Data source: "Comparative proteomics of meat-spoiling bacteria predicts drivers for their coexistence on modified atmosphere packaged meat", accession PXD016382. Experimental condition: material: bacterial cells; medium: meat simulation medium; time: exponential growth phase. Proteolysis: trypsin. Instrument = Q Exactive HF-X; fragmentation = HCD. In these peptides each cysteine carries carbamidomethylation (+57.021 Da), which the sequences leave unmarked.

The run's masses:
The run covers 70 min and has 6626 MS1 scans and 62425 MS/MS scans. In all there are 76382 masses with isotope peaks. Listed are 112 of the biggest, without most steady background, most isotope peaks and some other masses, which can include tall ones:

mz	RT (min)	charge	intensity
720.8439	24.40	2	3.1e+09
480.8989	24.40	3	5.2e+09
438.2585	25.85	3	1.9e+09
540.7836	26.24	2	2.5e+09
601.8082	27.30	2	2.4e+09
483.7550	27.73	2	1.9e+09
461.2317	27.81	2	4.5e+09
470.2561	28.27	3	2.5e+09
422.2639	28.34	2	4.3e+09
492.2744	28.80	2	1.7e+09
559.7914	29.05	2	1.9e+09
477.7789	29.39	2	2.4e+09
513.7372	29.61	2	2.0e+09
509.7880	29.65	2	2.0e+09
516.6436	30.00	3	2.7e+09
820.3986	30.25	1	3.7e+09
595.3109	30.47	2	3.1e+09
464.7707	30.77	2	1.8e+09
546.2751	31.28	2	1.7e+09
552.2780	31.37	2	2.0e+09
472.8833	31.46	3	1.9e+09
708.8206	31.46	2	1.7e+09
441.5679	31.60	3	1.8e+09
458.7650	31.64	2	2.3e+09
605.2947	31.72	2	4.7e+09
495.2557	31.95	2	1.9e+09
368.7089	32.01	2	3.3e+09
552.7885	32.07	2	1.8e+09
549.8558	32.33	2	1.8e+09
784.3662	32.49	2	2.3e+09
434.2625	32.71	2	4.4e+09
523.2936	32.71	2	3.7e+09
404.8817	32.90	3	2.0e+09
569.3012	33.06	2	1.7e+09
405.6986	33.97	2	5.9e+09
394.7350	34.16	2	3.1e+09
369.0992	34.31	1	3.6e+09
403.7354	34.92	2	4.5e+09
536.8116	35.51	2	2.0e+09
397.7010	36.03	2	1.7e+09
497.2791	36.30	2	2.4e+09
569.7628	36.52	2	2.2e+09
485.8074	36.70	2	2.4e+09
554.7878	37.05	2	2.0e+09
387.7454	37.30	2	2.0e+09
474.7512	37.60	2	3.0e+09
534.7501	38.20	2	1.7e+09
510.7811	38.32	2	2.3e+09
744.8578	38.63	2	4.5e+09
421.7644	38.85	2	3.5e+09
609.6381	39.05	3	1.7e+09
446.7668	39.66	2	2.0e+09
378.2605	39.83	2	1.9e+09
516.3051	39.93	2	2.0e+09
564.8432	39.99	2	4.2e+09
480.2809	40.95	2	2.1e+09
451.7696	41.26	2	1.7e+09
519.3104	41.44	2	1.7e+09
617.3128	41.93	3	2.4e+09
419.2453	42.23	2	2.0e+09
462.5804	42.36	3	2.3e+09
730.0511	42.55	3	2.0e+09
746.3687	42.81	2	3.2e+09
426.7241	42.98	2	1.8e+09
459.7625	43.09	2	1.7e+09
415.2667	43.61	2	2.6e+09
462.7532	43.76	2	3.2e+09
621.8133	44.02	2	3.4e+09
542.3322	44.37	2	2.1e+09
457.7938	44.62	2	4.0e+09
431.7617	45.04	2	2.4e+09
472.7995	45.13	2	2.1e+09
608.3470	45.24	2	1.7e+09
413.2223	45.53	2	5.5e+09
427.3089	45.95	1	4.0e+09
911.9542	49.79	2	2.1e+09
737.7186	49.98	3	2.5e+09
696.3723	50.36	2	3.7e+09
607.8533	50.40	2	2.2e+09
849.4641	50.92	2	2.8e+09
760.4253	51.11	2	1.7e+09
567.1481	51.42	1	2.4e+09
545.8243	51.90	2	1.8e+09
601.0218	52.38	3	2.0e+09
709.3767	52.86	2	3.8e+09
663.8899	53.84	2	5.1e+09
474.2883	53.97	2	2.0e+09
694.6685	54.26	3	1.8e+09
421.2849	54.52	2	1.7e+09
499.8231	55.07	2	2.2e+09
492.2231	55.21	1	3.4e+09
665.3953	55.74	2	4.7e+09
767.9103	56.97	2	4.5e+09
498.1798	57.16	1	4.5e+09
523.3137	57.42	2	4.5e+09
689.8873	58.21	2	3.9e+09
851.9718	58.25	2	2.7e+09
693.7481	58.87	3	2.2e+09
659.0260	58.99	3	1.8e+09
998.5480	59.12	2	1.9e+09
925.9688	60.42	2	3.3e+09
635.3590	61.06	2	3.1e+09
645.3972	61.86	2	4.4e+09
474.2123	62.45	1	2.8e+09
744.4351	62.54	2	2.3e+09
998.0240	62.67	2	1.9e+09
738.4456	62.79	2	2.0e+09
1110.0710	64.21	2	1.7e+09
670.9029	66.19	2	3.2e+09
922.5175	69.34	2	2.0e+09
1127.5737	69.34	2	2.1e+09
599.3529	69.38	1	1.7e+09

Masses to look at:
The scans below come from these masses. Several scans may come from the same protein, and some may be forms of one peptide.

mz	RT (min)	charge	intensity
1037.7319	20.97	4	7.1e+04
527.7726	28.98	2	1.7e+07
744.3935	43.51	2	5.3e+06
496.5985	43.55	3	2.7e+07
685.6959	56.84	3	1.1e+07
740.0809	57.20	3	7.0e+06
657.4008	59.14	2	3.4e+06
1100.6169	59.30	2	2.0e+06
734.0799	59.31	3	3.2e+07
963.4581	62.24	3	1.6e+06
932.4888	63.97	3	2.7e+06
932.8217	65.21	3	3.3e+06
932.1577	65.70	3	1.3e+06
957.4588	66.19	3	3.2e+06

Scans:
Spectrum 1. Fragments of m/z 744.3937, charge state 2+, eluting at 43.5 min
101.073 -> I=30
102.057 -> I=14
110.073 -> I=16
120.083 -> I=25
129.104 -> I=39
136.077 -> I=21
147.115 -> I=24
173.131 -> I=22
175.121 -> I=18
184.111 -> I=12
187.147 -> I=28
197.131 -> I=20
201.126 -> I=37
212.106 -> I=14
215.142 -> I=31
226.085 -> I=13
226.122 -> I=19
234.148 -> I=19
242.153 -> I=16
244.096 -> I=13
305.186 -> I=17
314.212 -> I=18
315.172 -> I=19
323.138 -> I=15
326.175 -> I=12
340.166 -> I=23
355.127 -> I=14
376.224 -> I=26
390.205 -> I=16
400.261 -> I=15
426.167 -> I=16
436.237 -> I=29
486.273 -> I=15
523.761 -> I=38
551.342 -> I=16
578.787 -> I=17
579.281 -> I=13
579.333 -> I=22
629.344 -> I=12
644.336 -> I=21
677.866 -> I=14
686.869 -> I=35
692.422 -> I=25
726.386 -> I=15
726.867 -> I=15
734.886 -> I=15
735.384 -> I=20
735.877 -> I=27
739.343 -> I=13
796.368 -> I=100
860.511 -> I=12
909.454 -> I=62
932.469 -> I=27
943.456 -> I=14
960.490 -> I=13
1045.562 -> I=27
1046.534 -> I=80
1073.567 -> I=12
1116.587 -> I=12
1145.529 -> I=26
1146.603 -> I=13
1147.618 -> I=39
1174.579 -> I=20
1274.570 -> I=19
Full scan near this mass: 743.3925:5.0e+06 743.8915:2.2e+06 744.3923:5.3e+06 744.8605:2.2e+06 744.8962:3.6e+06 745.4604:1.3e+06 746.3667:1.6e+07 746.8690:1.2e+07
Candidate: SLIQHLGTSDFNR (almost certain)
Source protein: Peptidyl-tRNA hydrolase (pth, A0AAW9JTC1)
Ions assigned:
175.121 y1+ +R
436.237 y3+ +FN
739.343 y6+ +TSD
796.368 y7+ +G
909.454 y8+ +L
523.761 y9++ +H
1174.579 y10+ +Q
644.336 y11++ +I
201.126 b2+ +SL
314.212 b3+ +I
579.333 b5+ +QH
692.422 b6+ +L
578.787 y10-H2O++
579.281 y10-NH3++
173.131 a2+
735.384 precursor-H2O++
735.877 precursor-NH3++
101.073 imm Q
110.073 imm H
120.083 imm F

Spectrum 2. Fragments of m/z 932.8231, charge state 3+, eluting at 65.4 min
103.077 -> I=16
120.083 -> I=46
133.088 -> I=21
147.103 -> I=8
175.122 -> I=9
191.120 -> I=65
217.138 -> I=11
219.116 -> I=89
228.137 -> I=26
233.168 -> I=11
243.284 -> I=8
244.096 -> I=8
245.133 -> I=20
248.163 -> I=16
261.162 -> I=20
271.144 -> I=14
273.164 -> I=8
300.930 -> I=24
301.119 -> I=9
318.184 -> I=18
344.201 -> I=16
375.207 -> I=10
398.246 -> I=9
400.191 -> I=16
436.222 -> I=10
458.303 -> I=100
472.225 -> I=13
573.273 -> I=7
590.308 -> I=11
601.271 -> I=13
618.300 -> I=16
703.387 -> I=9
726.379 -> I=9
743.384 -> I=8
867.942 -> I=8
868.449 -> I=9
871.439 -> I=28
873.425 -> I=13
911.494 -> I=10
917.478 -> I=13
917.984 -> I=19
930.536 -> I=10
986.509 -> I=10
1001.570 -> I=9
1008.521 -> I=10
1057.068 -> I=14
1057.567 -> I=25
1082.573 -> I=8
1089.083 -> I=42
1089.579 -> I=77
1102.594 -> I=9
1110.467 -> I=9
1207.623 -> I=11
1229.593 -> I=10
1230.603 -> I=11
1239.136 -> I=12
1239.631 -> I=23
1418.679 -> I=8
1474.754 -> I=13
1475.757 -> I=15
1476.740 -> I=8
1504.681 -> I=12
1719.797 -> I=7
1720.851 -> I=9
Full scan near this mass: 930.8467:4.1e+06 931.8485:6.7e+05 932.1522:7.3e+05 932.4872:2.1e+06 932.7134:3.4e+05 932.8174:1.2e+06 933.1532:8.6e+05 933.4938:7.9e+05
Candidate: AFVGNEPFVVM[+15.9949]LGDDLMEDKIPLTK picked at isotope +2 (highly likely); else AFVGNEPFVVMLGDDLM[+15.9949]EDKIPLTK picked at isotope +2 (less likely)
Too few site-determining ions to place the modification firmly.
Source protein: UTP--glucose-1-phosphate uridylyltransferase (galU, A0AAW9JYQ2)
Ions assigned (best match):
248.163 y2+ +TK
458.303 y4+ +PL
1474.754 y13+
867.942 y15++ +M[+15.9949]L
917.478 y16++ +V
1089.083 y19++ +PFV
1239.136 y22++ +GNE
219.116 b2+ +AF
318.184 b3+ +V
375.207 b4+ +G
618.300 b6+ +NE
1720.851 b16+
1057.567 y9-NH3+
1230.603 y22-NH3++
472.225 b5-NH3+
601.271 b6-NH3+
191.120 a2+
217.138 int. PF-CO
244.096 int. NE
245.133 int. PF
271.144 int. VGN
301.119 int. GNE
344.201 int. PFV
400.191 int. VGNE
590.308 int. PFVVM[+15.9949]
120.083 imm F
868.449 y15++ 13C
917.984 y16++ 13C
1089.579 y19++ 13C
1239.631 y22++ 13C
1475.757 y13+ 13C

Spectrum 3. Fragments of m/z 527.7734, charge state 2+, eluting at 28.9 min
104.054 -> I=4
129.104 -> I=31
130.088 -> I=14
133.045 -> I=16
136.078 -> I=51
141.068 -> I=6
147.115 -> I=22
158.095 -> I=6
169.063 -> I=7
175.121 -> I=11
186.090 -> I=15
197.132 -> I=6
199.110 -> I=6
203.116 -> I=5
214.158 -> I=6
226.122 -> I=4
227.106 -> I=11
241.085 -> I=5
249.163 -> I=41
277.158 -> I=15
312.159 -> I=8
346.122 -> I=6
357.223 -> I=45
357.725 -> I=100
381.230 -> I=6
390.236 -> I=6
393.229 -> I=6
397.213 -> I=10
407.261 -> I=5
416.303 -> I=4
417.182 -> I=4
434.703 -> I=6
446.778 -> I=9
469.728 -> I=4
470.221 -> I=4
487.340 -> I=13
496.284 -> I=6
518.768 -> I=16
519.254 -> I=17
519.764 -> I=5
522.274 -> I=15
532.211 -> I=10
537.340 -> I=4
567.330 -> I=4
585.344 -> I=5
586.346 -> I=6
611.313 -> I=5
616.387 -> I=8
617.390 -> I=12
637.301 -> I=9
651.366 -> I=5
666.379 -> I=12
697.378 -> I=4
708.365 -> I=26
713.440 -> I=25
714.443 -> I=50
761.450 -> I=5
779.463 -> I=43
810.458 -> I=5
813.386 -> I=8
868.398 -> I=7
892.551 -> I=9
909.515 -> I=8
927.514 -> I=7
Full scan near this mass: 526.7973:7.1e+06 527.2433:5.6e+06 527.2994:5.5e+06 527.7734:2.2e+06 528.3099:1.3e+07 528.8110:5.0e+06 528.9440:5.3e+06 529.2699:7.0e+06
Candidate: QLMDKYEK (more likely than not)
Source protein: UTP--glucose-1-phosphate uridylyltransferase (galU, A0AAW9JYQ2), if the peptide is right
Ions assigned:
147.115 y1+ +K
813.386 y6+
130.088 y1-NH3+
214.158 a2+
518.768 precursor-H2O++
519.254 precursor-NH3++
104.054 imm M
136.078 imm Y

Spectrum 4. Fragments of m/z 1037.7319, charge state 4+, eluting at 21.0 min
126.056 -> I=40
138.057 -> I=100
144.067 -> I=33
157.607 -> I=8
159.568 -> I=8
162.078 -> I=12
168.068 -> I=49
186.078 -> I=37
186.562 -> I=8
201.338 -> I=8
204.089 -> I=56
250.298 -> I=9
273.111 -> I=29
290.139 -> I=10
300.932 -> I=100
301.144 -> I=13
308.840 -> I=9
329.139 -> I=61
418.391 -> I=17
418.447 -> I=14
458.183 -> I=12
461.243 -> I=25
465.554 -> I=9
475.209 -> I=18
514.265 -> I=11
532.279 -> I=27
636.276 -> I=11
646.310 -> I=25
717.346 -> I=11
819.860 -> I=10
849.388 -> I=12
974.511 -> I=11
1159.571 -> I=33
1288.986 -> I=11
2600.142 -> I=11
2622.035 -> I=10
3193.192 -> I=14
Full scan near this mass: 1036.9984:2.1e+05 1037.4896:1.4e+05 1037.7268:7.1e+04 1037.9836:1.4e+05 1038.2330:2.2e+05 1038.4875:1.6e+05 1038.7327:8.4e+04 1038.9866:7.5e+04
Candidate: unidentified

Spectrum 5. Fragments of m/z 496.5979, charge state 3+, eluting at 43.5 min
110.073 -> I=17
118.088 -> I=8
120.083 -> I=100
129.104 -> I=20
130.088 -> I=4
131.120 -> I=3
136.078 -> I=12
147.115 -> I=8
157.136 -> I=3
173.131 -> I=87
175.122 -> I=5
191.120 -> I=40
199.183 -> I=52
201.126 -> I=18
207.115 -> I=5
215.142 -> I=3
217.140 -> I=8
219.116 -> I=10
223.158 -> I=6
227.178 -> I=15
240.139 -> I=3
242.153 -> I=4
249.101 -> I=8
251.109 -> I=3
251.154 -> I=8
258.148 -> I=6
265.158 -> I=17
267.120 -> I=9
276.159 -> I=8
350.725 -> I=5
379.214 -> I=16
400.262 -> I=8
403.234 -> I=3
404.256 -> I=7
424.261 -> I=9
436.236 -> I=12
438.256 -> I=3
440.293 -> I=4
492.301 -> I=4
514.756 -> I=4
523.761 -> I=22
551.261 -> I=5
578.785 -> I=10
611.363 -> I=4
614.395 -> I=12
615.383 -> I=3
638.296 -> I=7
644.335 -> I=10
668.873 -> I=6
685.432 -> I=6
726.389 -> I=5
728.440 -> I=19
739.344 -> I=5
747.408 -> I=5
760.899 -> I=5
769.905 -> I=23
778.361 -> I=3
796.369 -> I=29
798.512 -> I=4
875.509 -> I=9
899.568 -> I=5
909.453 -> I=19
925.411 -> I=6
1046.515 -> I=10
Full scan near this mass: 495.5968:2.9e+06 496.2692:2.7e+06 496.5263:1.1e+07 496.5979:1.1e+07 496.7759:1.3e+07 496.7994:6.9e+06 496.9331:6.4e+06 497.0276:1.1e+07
Same neutral mass as scan 1, in a different charge state and at about the same time. The peaks in common include that scan's b2+, y1+, y3+, y6+, y7+, y8+, y9++ and y11++.
Candidate: SLIQHLGTSDFNR (almost certain)
Source protein: Peptidyl-tRNA hydrolase (pth, A0AAW9JTC1)
Ions assigned:
175.122 y1+ +R
436.236 y3+ +FN
551.261 y4+ +D
638.296 y5+ +S
739.344 y6+ +T
796.369 y7+ +G
909.453 y8+ +L
1046.515 y9+ +H
523.761 y9++
644.335 y11++ +IQ
201.126 b2+ +SL
778.361 y7-H2O+
514.756 y9-H2O++
578.785 y10-H2O++
424.261 b4-H2O+
173.131 a2+
223.158 int. HL-CO
242.153 int. IQ
251.154 int. HL
379.214 int. IQH
492.301 int. LIQH
110.073 imm H
120.083 imm F
Looks chimeric with: LIAFSDDGQHTLAPIKEK (4+), giving y1+ 147.115, b2+ 227.178, y2+ 276.159, y3+ 404.256, y5+ 614.395, y6+ 685.432, y8+ 899.568

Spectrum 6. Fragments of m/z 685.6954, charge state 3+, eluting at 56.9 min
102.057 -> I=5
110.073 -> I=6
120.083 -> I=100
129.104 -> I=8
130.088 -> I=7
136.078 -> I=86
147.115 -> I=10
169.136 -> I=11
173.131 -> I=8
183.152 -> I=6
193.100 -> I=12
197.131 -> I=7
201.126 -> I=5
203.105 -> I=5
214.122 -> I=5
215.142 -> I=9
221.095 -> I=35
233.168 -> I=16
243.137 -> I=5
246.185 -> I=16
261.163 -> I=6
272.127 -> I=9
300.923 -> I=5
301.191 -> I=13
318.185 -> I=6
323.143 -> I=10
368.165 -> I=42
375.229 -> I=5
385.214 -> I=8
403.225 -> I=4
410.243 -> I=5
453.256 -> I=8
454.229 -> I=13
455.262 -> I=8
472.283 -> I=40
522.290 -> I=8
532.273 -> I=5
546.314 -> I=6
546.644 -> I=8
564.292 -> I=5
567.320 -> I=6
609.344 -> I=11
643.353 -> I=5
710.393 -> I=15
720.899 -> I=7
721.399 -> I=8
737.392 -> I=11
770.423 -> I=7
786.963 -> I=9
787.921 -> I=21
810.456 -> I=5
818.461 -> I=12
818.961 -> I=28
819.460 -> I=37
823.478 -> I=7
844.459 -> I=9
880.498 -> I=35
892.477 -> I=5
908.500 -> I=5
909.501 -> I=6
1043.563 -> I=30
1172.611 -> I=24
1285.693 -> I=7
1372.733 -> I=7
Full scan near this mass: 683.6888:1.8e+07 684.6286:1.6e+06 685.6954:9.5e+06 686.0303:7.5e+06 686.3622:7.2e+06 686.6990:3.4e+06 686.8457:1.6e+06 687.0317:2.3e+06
Candidate: YGFLTTSIEYGLTHPEVK (almost certain)
Source protein: UTP--glucose-1-phosphate uridylyltransferase (galU, A0AAW9JYQ2)
Ions assigned:
147.115 y1+ +K
246.185 y2+ +V
375.229 y3+ +E
472.283 y4+ +P
609.344 y5+ +H
710.393 y6+ +T
823.478 y7+ +L
880.498 y8+ +G
1043.563 y9+ +Y
522.290 y9++
1172.611 y10+ +E
1285.693 y11+ +I
643.353 y11++
1372.733 y12+ +S
737.392 y13++ +T
787.921 y14++ +T
844.459 y15++ +L
221.095 b2+ +YG
368.165 b3+ +F
129.104 y1-H2O+
130.088 y1-NH3+
564.292 b5-H2O+
193.100 a2+
173.131 int. SI-CO
197.131 int. LT-H2O
201.126 int. SI
203.105 int. TT
215.142 int. LT
233.168 int. FL-CO
243.137 int. IE
261.163 int. FL
318.185 int. GFL
403.225 int. LTTS
102.057 imm E
110.073 imm H
120.083 imm F
136.078 imm Y

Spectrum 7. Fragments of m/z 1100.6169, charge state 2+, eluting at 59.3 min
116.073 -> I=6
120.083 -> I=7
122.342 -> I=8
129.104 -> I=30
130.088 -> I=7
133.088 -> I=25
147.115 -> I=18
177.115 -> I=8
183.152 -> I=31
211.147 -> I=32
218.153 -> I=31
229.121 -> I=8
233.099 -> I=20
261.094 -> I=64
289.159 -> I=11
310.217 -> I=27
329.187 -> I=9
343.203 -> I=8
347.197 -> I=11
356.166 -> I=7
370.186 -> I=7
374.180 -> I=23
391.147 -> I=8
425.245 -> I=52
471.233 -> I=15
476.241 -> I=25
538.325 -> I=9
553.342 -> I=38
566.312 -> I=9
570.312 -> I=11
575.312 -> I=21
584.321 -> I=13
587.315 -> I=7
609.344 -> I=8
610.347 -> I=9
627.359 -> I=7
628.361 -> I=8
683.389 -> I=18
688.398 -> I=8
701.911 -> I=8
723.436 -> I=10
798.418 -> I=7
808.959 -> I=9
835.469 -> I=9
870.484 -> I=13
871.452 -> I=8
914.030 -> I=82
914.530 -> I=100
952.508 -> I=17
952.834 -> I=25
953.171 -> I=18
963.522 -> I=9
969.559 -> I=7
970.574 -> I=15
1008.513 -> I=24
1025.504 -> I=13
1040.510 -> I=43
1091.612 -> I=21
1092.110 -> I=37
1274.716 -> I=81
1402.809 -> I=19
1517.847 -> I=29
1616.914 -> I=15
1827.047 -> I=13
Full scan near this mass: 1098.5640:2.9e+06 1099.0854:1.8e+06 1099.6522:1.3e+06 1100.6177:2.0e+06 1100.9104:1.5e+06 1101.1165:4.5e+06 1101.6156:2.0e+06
Candidate: EMLPIVDKPTIQFIVEEAK (almost certain)
Source protein: UTP--glucose-1-phosphate uridylyltransferase (galU, A0AAW9JYQ2)
Ions assigned:
147.115 y1+ +K
218.153 y2+ +A
347.197 y3+ +E
476.241 y4+ +E
575.312 y5+ +V
688.398 y6+ +I
835.469 y7+ +F
963.522 y8+ +Q
1274.716 y11+ +PTI
1402.809 y12+ +K
701.911 y12++
1517.847 y13+ +D
1616.914 y14+ +V
808.959 y14++
1827.047 y16+ +PI
914.030 y16++
970.574 y17++ +L
261.094 b2+ +EM
374.180 b3+ +L
471.233 b4+ +P
584.321 b5+ +I
683.389 b6+ +V
798.418 b7+ +D
129.104 y1-H2O+
130.088 y1-NH3+
329.187 y3-H2O+
356.166 b3-H2O+
566.312 b5-H2O+
610.347 b11-H2O++
233.099 a2+
1091.612 precursor-H2O++
1092.110 precursor-NH3++
183.152 int. LP-CO
211.147 int. LP
229.121 int. VE
310.217 int. PIV
343.203 int. VDK
425.245 int. PIVD
553.342 int. PIVDK
120.083 imm F
914.530 y16++ 13C

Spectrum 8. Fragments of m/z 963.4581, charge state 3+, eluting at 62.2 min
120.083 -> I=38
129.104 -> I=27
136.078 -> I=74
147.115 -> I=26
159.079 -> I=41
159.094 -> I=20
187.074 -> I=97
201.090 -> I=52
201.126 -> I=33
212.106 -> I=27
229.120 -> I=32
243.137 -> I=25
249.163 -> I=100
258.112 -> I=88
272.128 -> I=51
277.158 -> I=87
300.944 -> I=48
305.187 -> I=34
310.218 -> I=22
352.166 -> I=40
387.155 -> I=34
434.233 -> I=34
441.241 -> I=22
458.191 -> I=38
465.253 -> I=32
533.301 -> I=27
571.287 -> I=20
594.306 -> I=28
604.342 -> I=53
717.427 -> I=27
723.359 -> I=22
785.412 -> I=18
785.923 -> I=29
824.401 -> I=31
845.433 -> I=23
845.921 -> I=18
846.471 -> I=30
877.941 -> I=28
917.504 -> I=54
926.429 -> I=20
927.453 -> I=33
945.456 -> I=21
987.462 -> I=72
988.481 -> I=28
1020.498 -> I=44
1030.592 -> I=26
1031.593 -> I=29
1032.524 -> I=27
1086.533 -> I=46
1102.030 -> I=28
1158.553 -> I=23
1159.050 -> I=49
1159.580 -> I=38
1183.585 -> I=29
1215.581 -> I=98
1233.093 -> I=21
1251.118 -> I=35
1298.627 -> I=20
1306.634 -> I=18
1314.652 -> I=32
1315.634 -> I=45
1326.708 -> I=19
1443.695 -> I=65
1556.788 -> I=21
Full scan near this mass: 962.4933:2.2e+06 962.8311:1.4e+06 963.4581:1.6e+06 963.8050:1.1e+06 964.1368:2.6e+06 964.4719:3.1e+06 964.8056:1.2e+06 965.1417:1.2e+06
Candidate: DAAEALN[+0.9840]YWIEGHTFLETM[+15.9949]NQFNR picked at isotope +1 (about even); else DAAEALNYWIEGHTFLETM[+15.9949]NQFNR picked at isotope +2 (less likely); else DAAEALNYWIEGHTFLETM[+15.9949]N[+0.9840]QFNR picked at isotope +1 (less likely); else DAAEALNYWIEGHTFLETM[+15.9949]NQFN[+0.9840]R picked at isotope +1 (less likely)
The extra dalton could be deamidation or an isotope peak.
Source protein: Peptidyl-tRNA hydrolase (pth, A0AAW9JTC1)
Ions assigned (best match):
926.429 y7+
1315.634 y10+ +FLE
1159.050 y18++
1215.581 y19++ +L
187.074 b2+ +DA
258.112 b3+ +A
387.155 b4+ +E
458.191 b5+ +A
571.287 b6+ +L
1183.585 y19-CH4SO++
159.079 a2+
272.128 int. AAE
120.083 imm F
136.078 imm Y
159.094 imm W

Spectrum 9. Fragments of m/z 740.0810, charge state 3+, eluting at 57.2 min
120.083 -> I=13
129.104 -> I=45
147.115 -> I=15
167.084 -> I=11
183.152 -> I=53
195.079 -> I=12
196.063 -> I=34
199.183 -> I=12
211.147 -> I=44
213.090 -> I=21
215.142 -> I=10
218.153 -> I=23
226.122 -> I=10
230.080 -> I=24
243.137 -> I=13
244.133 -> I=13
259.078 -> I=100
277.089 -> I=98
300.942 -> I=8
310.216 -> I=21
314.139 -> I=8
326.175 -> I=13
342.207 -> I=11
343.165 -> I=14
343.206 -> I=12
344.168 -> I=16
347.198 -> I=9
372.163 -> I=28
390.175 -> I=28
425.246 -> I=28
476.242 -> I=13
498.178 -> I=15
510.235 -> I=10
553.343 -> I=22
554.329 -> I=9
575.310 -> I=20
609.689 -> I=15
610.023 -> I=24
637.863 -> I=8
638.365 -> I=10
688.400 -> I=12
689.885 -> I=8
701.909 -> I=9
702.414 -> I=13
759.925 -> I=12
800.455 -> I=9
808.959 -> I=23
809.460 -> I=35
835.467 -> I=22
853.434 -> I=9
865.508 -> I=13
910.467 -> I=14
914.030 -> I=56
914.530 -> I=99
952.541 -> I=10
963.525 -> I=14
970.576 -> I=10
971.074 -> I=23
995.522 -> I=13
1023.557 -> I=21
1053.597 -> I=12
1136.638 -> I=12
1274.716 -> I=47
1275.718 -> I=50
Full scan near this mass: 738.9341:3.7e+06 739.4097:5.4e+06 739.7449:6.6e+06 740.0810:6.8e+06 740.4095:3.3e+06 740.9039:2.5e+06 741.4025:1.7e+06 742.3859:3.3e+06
Candidate: EM[+15.9949]LPIVDKPTIQFIVEEAK picked at isotope +2 (almost certain)
Source protein: UTP--glucose-1-phosphate uridylyltransferase (galU, A0AAW9JYQ2)
Ions assigned:
147.115 y1+ +K
218.153 y2+ +A
347.198 y3+ +E
476.242 y4+ +E
575.310 y5+ +V
688.400 y6+ +I
835.467 y7+ +F
963.525 y8+ +Q
1274.716 y11+ +PTI
637.863 y11++
701.909 y12++ +K
808.959 y14++ +VD
865.508 y15++ +I
914.030 y16++ +P
609.689 y16+++
970.576 y17++ +L
277.089 b2+ +EM[+15.9949]
390.175 b3+ +L
129.104 y1-H2O+
213.090 b2-CH4SO+
259.078 b2-H2O+
326.175 b3-CH4SO+
372.163 b3-H2O+
310.216 int. PIV
342.207 int. IVE
425.246 int. PIVD
553.343 int. PIVDK
120.083 imm F
610.023 y16+++ 13C
638.365 y11++ 13C
702.414 y12++ 13C
809.460 y14++ 13C
914.530 y16++ 13C
971.074 y17++ 13C
1275.718 y11+ 13C

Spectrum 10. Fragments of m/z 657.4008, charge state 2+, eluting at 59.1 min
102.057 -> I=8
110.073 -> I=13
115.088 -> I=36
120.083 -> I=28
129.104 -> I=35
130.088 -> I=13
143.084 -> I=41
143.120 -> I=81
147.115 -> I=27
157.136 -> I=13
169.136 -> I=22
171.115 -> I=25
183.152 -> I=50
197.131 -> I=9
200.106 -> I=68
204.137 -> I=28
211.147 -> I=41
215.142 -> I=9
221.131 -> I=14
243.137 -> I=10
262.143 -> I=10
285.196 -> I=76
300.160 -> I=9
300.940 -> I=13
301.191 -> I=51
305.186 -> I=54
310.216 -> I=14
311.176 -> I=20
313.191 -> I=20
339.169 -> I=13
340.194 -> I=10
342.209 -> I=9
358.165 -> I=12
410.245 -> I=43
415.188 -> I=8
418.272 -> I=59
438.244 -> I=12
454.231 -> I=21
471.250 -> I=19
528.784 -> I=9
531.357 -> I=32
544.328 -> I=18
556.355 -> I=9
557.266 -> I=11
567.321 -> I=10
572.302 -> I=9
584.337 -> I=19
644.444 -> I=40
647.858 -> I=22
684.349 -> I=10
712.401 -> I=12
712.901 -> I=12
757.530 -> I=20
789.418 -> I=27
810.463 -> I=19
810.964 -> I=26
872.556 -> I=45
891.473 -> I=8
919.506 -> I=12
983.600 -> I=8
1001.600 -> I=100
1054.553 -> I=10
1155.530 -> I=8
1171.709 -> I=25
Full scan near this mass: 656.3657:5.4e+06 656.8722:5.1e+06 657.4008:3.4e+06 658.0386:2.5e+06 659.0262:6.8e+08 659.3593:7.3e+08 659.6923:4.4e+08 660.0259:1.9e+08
Candidate: AAGIEDILIITGK (highly likely)
Source protein: UTP--glucose-1-phosphate uridylyltransferase (galU, A0AAW9JYQ2)
Ions assigned:
147.115 y1+ +K
204.137 y2+ +G
305.186 y3+ +T
418.272 y4+ +I
531.357 y5+ +I
644.444 y6+ +L
757.530 y7+ +I
872.556 y8+ +D
1001.600 y9+ +E
1171.709 y11+ +GI
143.084 b2+ +AA
200.106 b3+ +G
313.191 b4+ +I
557.266 b6+ +ED
129.104 y1-H2O+
130.088 y1-NH3+
115.088 a2+
285.196 a4+
300.160 int. GIE
342.209 int. DIL
358.165 int. IED
415.188 int. GIED
471.250 int. IEDI
102.057 imm E

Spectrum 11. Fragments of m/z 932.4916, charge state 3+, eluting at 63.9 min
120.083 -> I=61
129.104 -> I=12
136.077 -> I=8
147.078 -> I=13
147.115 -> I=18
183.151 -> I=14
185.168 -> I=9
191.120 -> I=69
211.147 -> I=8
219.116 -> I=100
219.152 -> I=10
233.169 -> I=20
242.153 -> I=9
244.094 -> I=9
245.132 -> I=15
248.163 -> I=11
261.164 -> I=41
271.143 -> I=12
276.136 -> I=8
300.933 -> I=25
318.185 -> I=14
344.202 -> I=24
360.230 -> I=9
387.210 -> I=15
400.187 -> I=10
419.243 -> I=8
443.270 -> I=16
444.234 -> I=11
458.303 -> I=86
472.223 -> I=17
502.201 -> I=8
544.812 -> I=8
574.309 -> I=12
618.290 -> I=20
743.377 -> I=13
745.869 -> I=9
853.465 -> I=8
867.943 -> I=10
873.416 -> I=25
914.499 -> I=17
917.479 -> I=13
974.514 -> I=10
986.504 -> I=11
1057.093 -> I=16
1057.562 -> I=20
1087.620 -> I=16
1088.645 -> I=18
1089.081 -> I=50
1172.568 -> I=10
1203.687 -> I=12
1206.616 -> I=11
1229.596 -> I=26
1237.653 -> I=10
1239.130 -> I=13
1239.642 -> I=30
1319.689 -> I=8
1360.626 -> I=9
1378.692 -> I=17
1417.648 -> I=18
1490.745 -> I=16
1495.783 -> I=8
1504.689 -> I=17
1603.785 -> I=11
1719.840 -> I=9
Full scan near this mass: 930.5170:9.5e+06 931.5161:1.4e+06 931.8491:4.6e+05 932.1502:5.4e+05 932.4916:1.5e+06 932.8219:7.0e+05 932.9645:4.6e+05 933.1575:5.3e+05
Candidate: AFVGNEPFVVMLGDDLM[+15.9949]EDKIPLTK picked at isotope +1 (highly likely)
Source protein: UTP--glucose-1-phosphate uridylyltransferase (galU, A0AAW9JYQ2)
Ions assigned:
147.115 y1+ +K
248.163 y2+ +T
458.303 y4+ +PL
1203.687 y10+
1490.745 y13+ +GDD
745.869 y13++
867.943 y15++ +ML
917.479 y16++ +V
1089.081 y19++ +PFV
1239.130 y22++ +GNE
219.116 b2+ +AF
318.185 b3+ +V
618.290 b6+ +GNE
129.104 y1-H2O+
472.223 b5-NH3+
191.120 a2+
183.151 int. IP-CO
211.147 int. IP
244.094 int. NE
245.132 int. PF
271.143 int. VGN
344.202 int. PFV
400.187 int. VGNE
443.270 int. PFVV
574.309 int. PFVVM
120.083 imm F
1239.642 y22++ 13C

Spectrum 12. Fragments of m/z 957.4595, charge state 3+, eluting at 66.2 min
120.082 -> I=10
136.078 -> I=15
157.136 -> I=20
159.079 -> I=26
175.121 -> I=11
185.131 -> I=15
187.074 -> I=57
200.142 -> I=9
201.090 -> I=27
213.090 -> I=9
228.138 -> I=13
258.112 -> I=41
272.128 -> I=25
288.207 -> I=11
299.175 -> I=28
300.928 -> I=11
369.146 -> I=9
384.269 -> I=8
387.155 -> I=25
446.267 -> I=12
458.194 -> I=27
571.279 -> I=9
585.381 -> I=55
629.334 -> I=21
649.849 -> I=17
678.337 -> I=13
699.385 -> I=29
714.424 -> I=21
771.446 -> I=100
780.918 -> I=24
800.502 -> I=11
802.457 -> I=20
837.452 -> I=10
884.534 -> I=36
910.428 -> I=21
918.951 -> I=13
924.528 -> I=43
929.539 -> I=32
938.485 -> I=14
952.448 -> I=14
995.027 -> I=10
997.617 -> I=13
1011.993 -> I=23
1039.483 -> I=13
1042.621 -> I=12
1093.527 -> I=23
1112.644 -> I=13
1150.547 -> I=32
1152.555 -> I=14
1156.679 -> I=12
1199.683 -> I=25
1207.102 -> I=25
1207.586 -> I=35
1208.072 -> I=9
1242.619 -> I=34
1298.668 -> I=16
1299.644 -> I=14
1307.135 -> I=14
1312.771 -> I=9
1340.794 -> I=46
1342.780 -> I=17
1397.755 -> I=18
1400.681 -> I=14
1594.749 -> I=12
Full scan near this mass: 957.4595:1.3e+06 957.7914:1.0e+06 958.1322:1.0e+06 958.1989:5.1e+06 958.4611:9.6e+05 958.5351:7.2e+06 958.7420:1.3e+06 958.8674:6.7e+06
Candidate: DAAEALNYWIEGHTFLETMNQFNR (almost certain)
Source protein: Peptidyl-tRNA hydrolase (pth, A0AAW9JTC1)
Ions assigned:
175.121 y1+ +R
678.337 y5+
910.428 y7+ +TM
1039.483 y8+ +E
1152.555 y9+ +L
1299.644 y10+ +F
1400.681 y11+ +T
1594.749 y13+ +GH
918.951 y15++ +IE
1011.993 y16++ +W
1093.527 y17++ +Y
1150.547 y18++ +N
1242.619 y20++ +AL
1307.135 y21++ +E
187.074 b2+ +DA
258.112 b3+ +A
387.155 b4+ +E
458.194 b5+ +A
571.279 b6+ +L
369.146 b4-H2O+
159.079 a2+
272.128 int. AAE
299.175 int. ALN
120.082 imm F
136.078 imm Y

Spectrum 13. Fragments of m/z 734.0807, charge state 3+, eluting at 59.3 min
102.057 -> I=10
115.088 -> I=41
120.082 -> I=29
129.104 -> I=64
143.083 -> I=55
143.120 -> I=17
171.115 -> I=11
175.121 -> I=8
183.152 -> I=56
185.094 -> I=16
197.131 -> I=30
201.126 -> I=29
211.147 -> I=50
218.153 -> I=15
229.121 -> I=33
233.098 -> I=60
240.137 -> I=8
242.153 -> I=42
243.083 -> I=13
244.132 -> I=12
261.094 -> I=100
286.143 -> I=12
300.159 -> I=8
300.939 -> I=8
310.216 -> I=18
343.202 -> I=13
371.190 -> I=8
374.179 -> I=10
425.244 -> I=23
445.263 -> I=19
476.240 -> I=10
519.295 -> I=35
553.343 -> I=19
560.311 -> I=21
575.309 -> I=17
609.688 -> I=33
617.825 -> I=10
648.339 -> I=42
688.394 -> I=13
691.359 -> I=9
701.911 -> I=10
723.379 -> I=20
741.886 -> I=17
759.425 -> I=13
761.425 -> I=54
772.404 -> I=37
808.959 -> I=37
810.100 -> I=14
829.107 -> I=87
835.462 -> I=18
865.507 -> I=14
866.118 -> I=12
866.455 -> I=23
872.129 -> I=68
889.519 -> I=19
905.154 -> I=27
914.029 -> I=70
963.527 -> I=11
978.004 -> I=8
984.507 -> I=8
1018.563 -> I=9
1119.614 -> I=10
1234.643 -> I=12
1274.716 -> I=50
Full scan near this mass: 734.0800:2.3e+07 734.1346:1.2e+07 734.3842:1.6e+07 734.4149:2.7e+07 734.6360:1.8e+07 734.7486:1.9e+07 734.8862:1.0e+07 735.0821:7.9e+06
The same neutral mass as scan 7, in a different charge state and at about the same time. Shared peaks include scan 7's y5+, y6+, y7+, y8+, y11+, y12++, y14++ and y16++.
Candidate: EMLPIVDKPTIQFIVEEAK (almost certain)
Source protein: UTP--glucose-1-phosphate uridylyltransferase (galU, A0AAW9JYQ2)
Ions assigned:
218.153 y2+ +AK
476.240 y4+ +EE
575.309 y5+ +V
688.394 y6+ +I
835.462 y7+ +F
963.527 y8+ +Q
1274.716 y11+ +PTI
701.911 y12++ +K
759.425 y13++ +D
808.959 y14++ +V
865.507 y15++ +I
914.029 y16++ +P
609.688 y16+++
261.094 b2+ +EM
374.179 b3+ +L
129.104 y1-H2O+
201.126 y2-NH3+
243.083 b2-H2O+
1018.563 b18-H2O++
102.057 a1+
233.098 a2+
310.216 int. PIV
343.202 int. VDK
425.244 int. PIVD
553.343 int. PIVDK
120.082 imm F

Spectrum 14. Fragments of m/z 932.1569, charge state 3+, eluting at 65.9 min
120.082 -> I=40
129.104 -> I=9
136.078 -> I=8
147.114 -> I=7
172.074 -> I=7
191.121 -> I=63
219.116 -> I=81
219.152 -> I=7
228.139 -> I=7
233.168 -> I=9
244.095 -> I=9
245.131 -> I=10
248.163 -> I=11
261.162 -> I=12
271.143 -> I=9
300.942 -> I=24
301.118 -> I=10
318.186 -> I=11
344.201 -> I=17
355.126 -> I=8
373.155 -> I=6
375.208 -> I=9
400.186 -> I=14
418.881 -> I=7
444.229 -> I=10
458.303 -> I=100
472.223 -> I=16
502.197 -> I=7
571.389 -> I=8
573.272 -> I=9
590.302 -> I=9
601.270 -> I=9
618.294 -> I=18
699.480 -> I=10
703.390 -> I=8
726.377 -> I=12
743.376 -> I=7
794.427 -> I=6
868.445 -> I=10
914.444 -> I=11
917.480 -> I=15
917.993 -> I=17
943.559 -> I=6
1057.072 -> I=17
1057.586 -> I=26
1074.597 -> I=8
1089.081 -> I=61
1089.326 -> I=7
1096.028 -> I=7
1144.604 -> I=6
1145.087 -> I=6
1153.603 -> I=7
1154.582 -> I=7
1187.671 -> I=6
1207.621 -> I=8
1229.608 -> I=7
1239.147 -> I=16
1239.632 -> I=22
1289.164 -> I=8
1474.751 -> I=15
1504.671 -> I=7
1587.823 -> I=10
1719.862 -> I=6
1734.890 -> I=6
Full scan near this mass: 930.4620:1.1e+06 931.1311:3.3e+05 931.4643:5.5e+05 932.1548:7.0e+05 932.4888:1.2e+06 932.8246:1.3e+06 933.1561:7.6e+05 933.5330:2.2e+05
Candidate: AFVGNEPFVVM[+15.9949]LGDDLMEDKIPLTK (almost certain)
Source protein: UTP--glucose-1-phosphate uridylyltransferase (galU, A0AAW9JYQ2)
Ions assigned:
147.114 y1+ +K
248.163 y2+ +T
458.303 y4+ +PL
571.389 y5+ +I
699.480 y6+ +K
943.559 y8+ +ED
1074.597 y9+ +M
1187.671 y10+ +L
1474.751 y13+ +GDD
794.427 y14++ +L
1734.890 y15+ +M[+15.9949]
917.480 y16++ +V
1089.081 y19++ +PFV
1153.603 y20++ +E
1239.147 y22++ +GN
219.116 b2+ +AF
318.186 b3+ +V
375.208 b4+ +G
618.294 b6+ +NE
129.104 y1-H2O+
1057.586 y9-NH3+
1057.072 y19-CH4SO++
1144.604 y20-H2O++
1145.087 y20-NH3++
472.223 b5-NH3+
601.270 b6-NH3+
191.121 a2+
590.302 a6+
172.074 int. GN
244.095 int. NE
245.131 int. PF
271.143 int. VGN
301.118 int. GNE
344.201 int. PFV
400.186 int. VGNE
703.390 int. PFVVM[+15.9949]L
120.082 imm F

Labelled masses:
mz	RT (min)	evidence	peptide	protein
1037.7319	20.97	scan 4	unknown	-
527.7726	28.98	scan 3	QLMDKYEK (uncertain)	galU, if the peptide is right
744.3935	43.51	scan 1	SLIQHLGTSDFNR	pth
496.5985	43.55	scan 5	SLIQHLGTSDFNR	pth
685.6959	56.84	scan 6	YGFLTTSIEYGLTHPEVK	galU
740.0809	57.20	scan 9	EM[+15.9949]LPIVDKPTIQFIVEEAK picked at isotope +2	galU
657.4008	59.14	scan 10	AAGIEDILIITGK	galU
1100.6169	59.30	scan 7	EMLPIVDKPTIQFIVEEAK	galU
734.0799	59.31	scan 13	EMLPIVDKPTIQFIVEEAK	galU
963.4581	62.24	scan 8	DAAEALN[+0.9840]YWIEGHTFLETM[+15.9949]NQFNR picked at isotope +1 (uncertain)	pth
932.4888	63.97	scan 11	AFVGNEPFVVMLGDDLM[+15.9949]EDKIPLTK picked at isotope +1	galU
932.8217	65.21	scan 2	AFVGNEPFVVM[+15.9949]LGDDLMEDKIPLTK picked at isotope +2 (site uncertain)	galU
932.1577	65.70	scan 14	AFVGNEPFVVM[+15.9949]LGDDLMEDKIPLTK	galU
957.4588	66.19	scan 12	DAAEALNYWIEGHTFLETMNQFNR	pth

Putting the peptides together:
- Scans 1, 5, 8 and 12: 2 peptides of Peptidyl-tRNA hydrolase (pth, A0AAW9JTC1). These scans cover residues 116-128 and 164-187 of its 189 residues.
- Scans 2, 6, 7, 9, 10, 11, 13 and 14: 4 peptides of UTP--glucose-1-phosphate uridylyltransferase (galU, A0AAW9JYQ2). These scans cover residues 28-59, 118-142 and 259-276 of its 291 residues. Scan 3 may belong here too.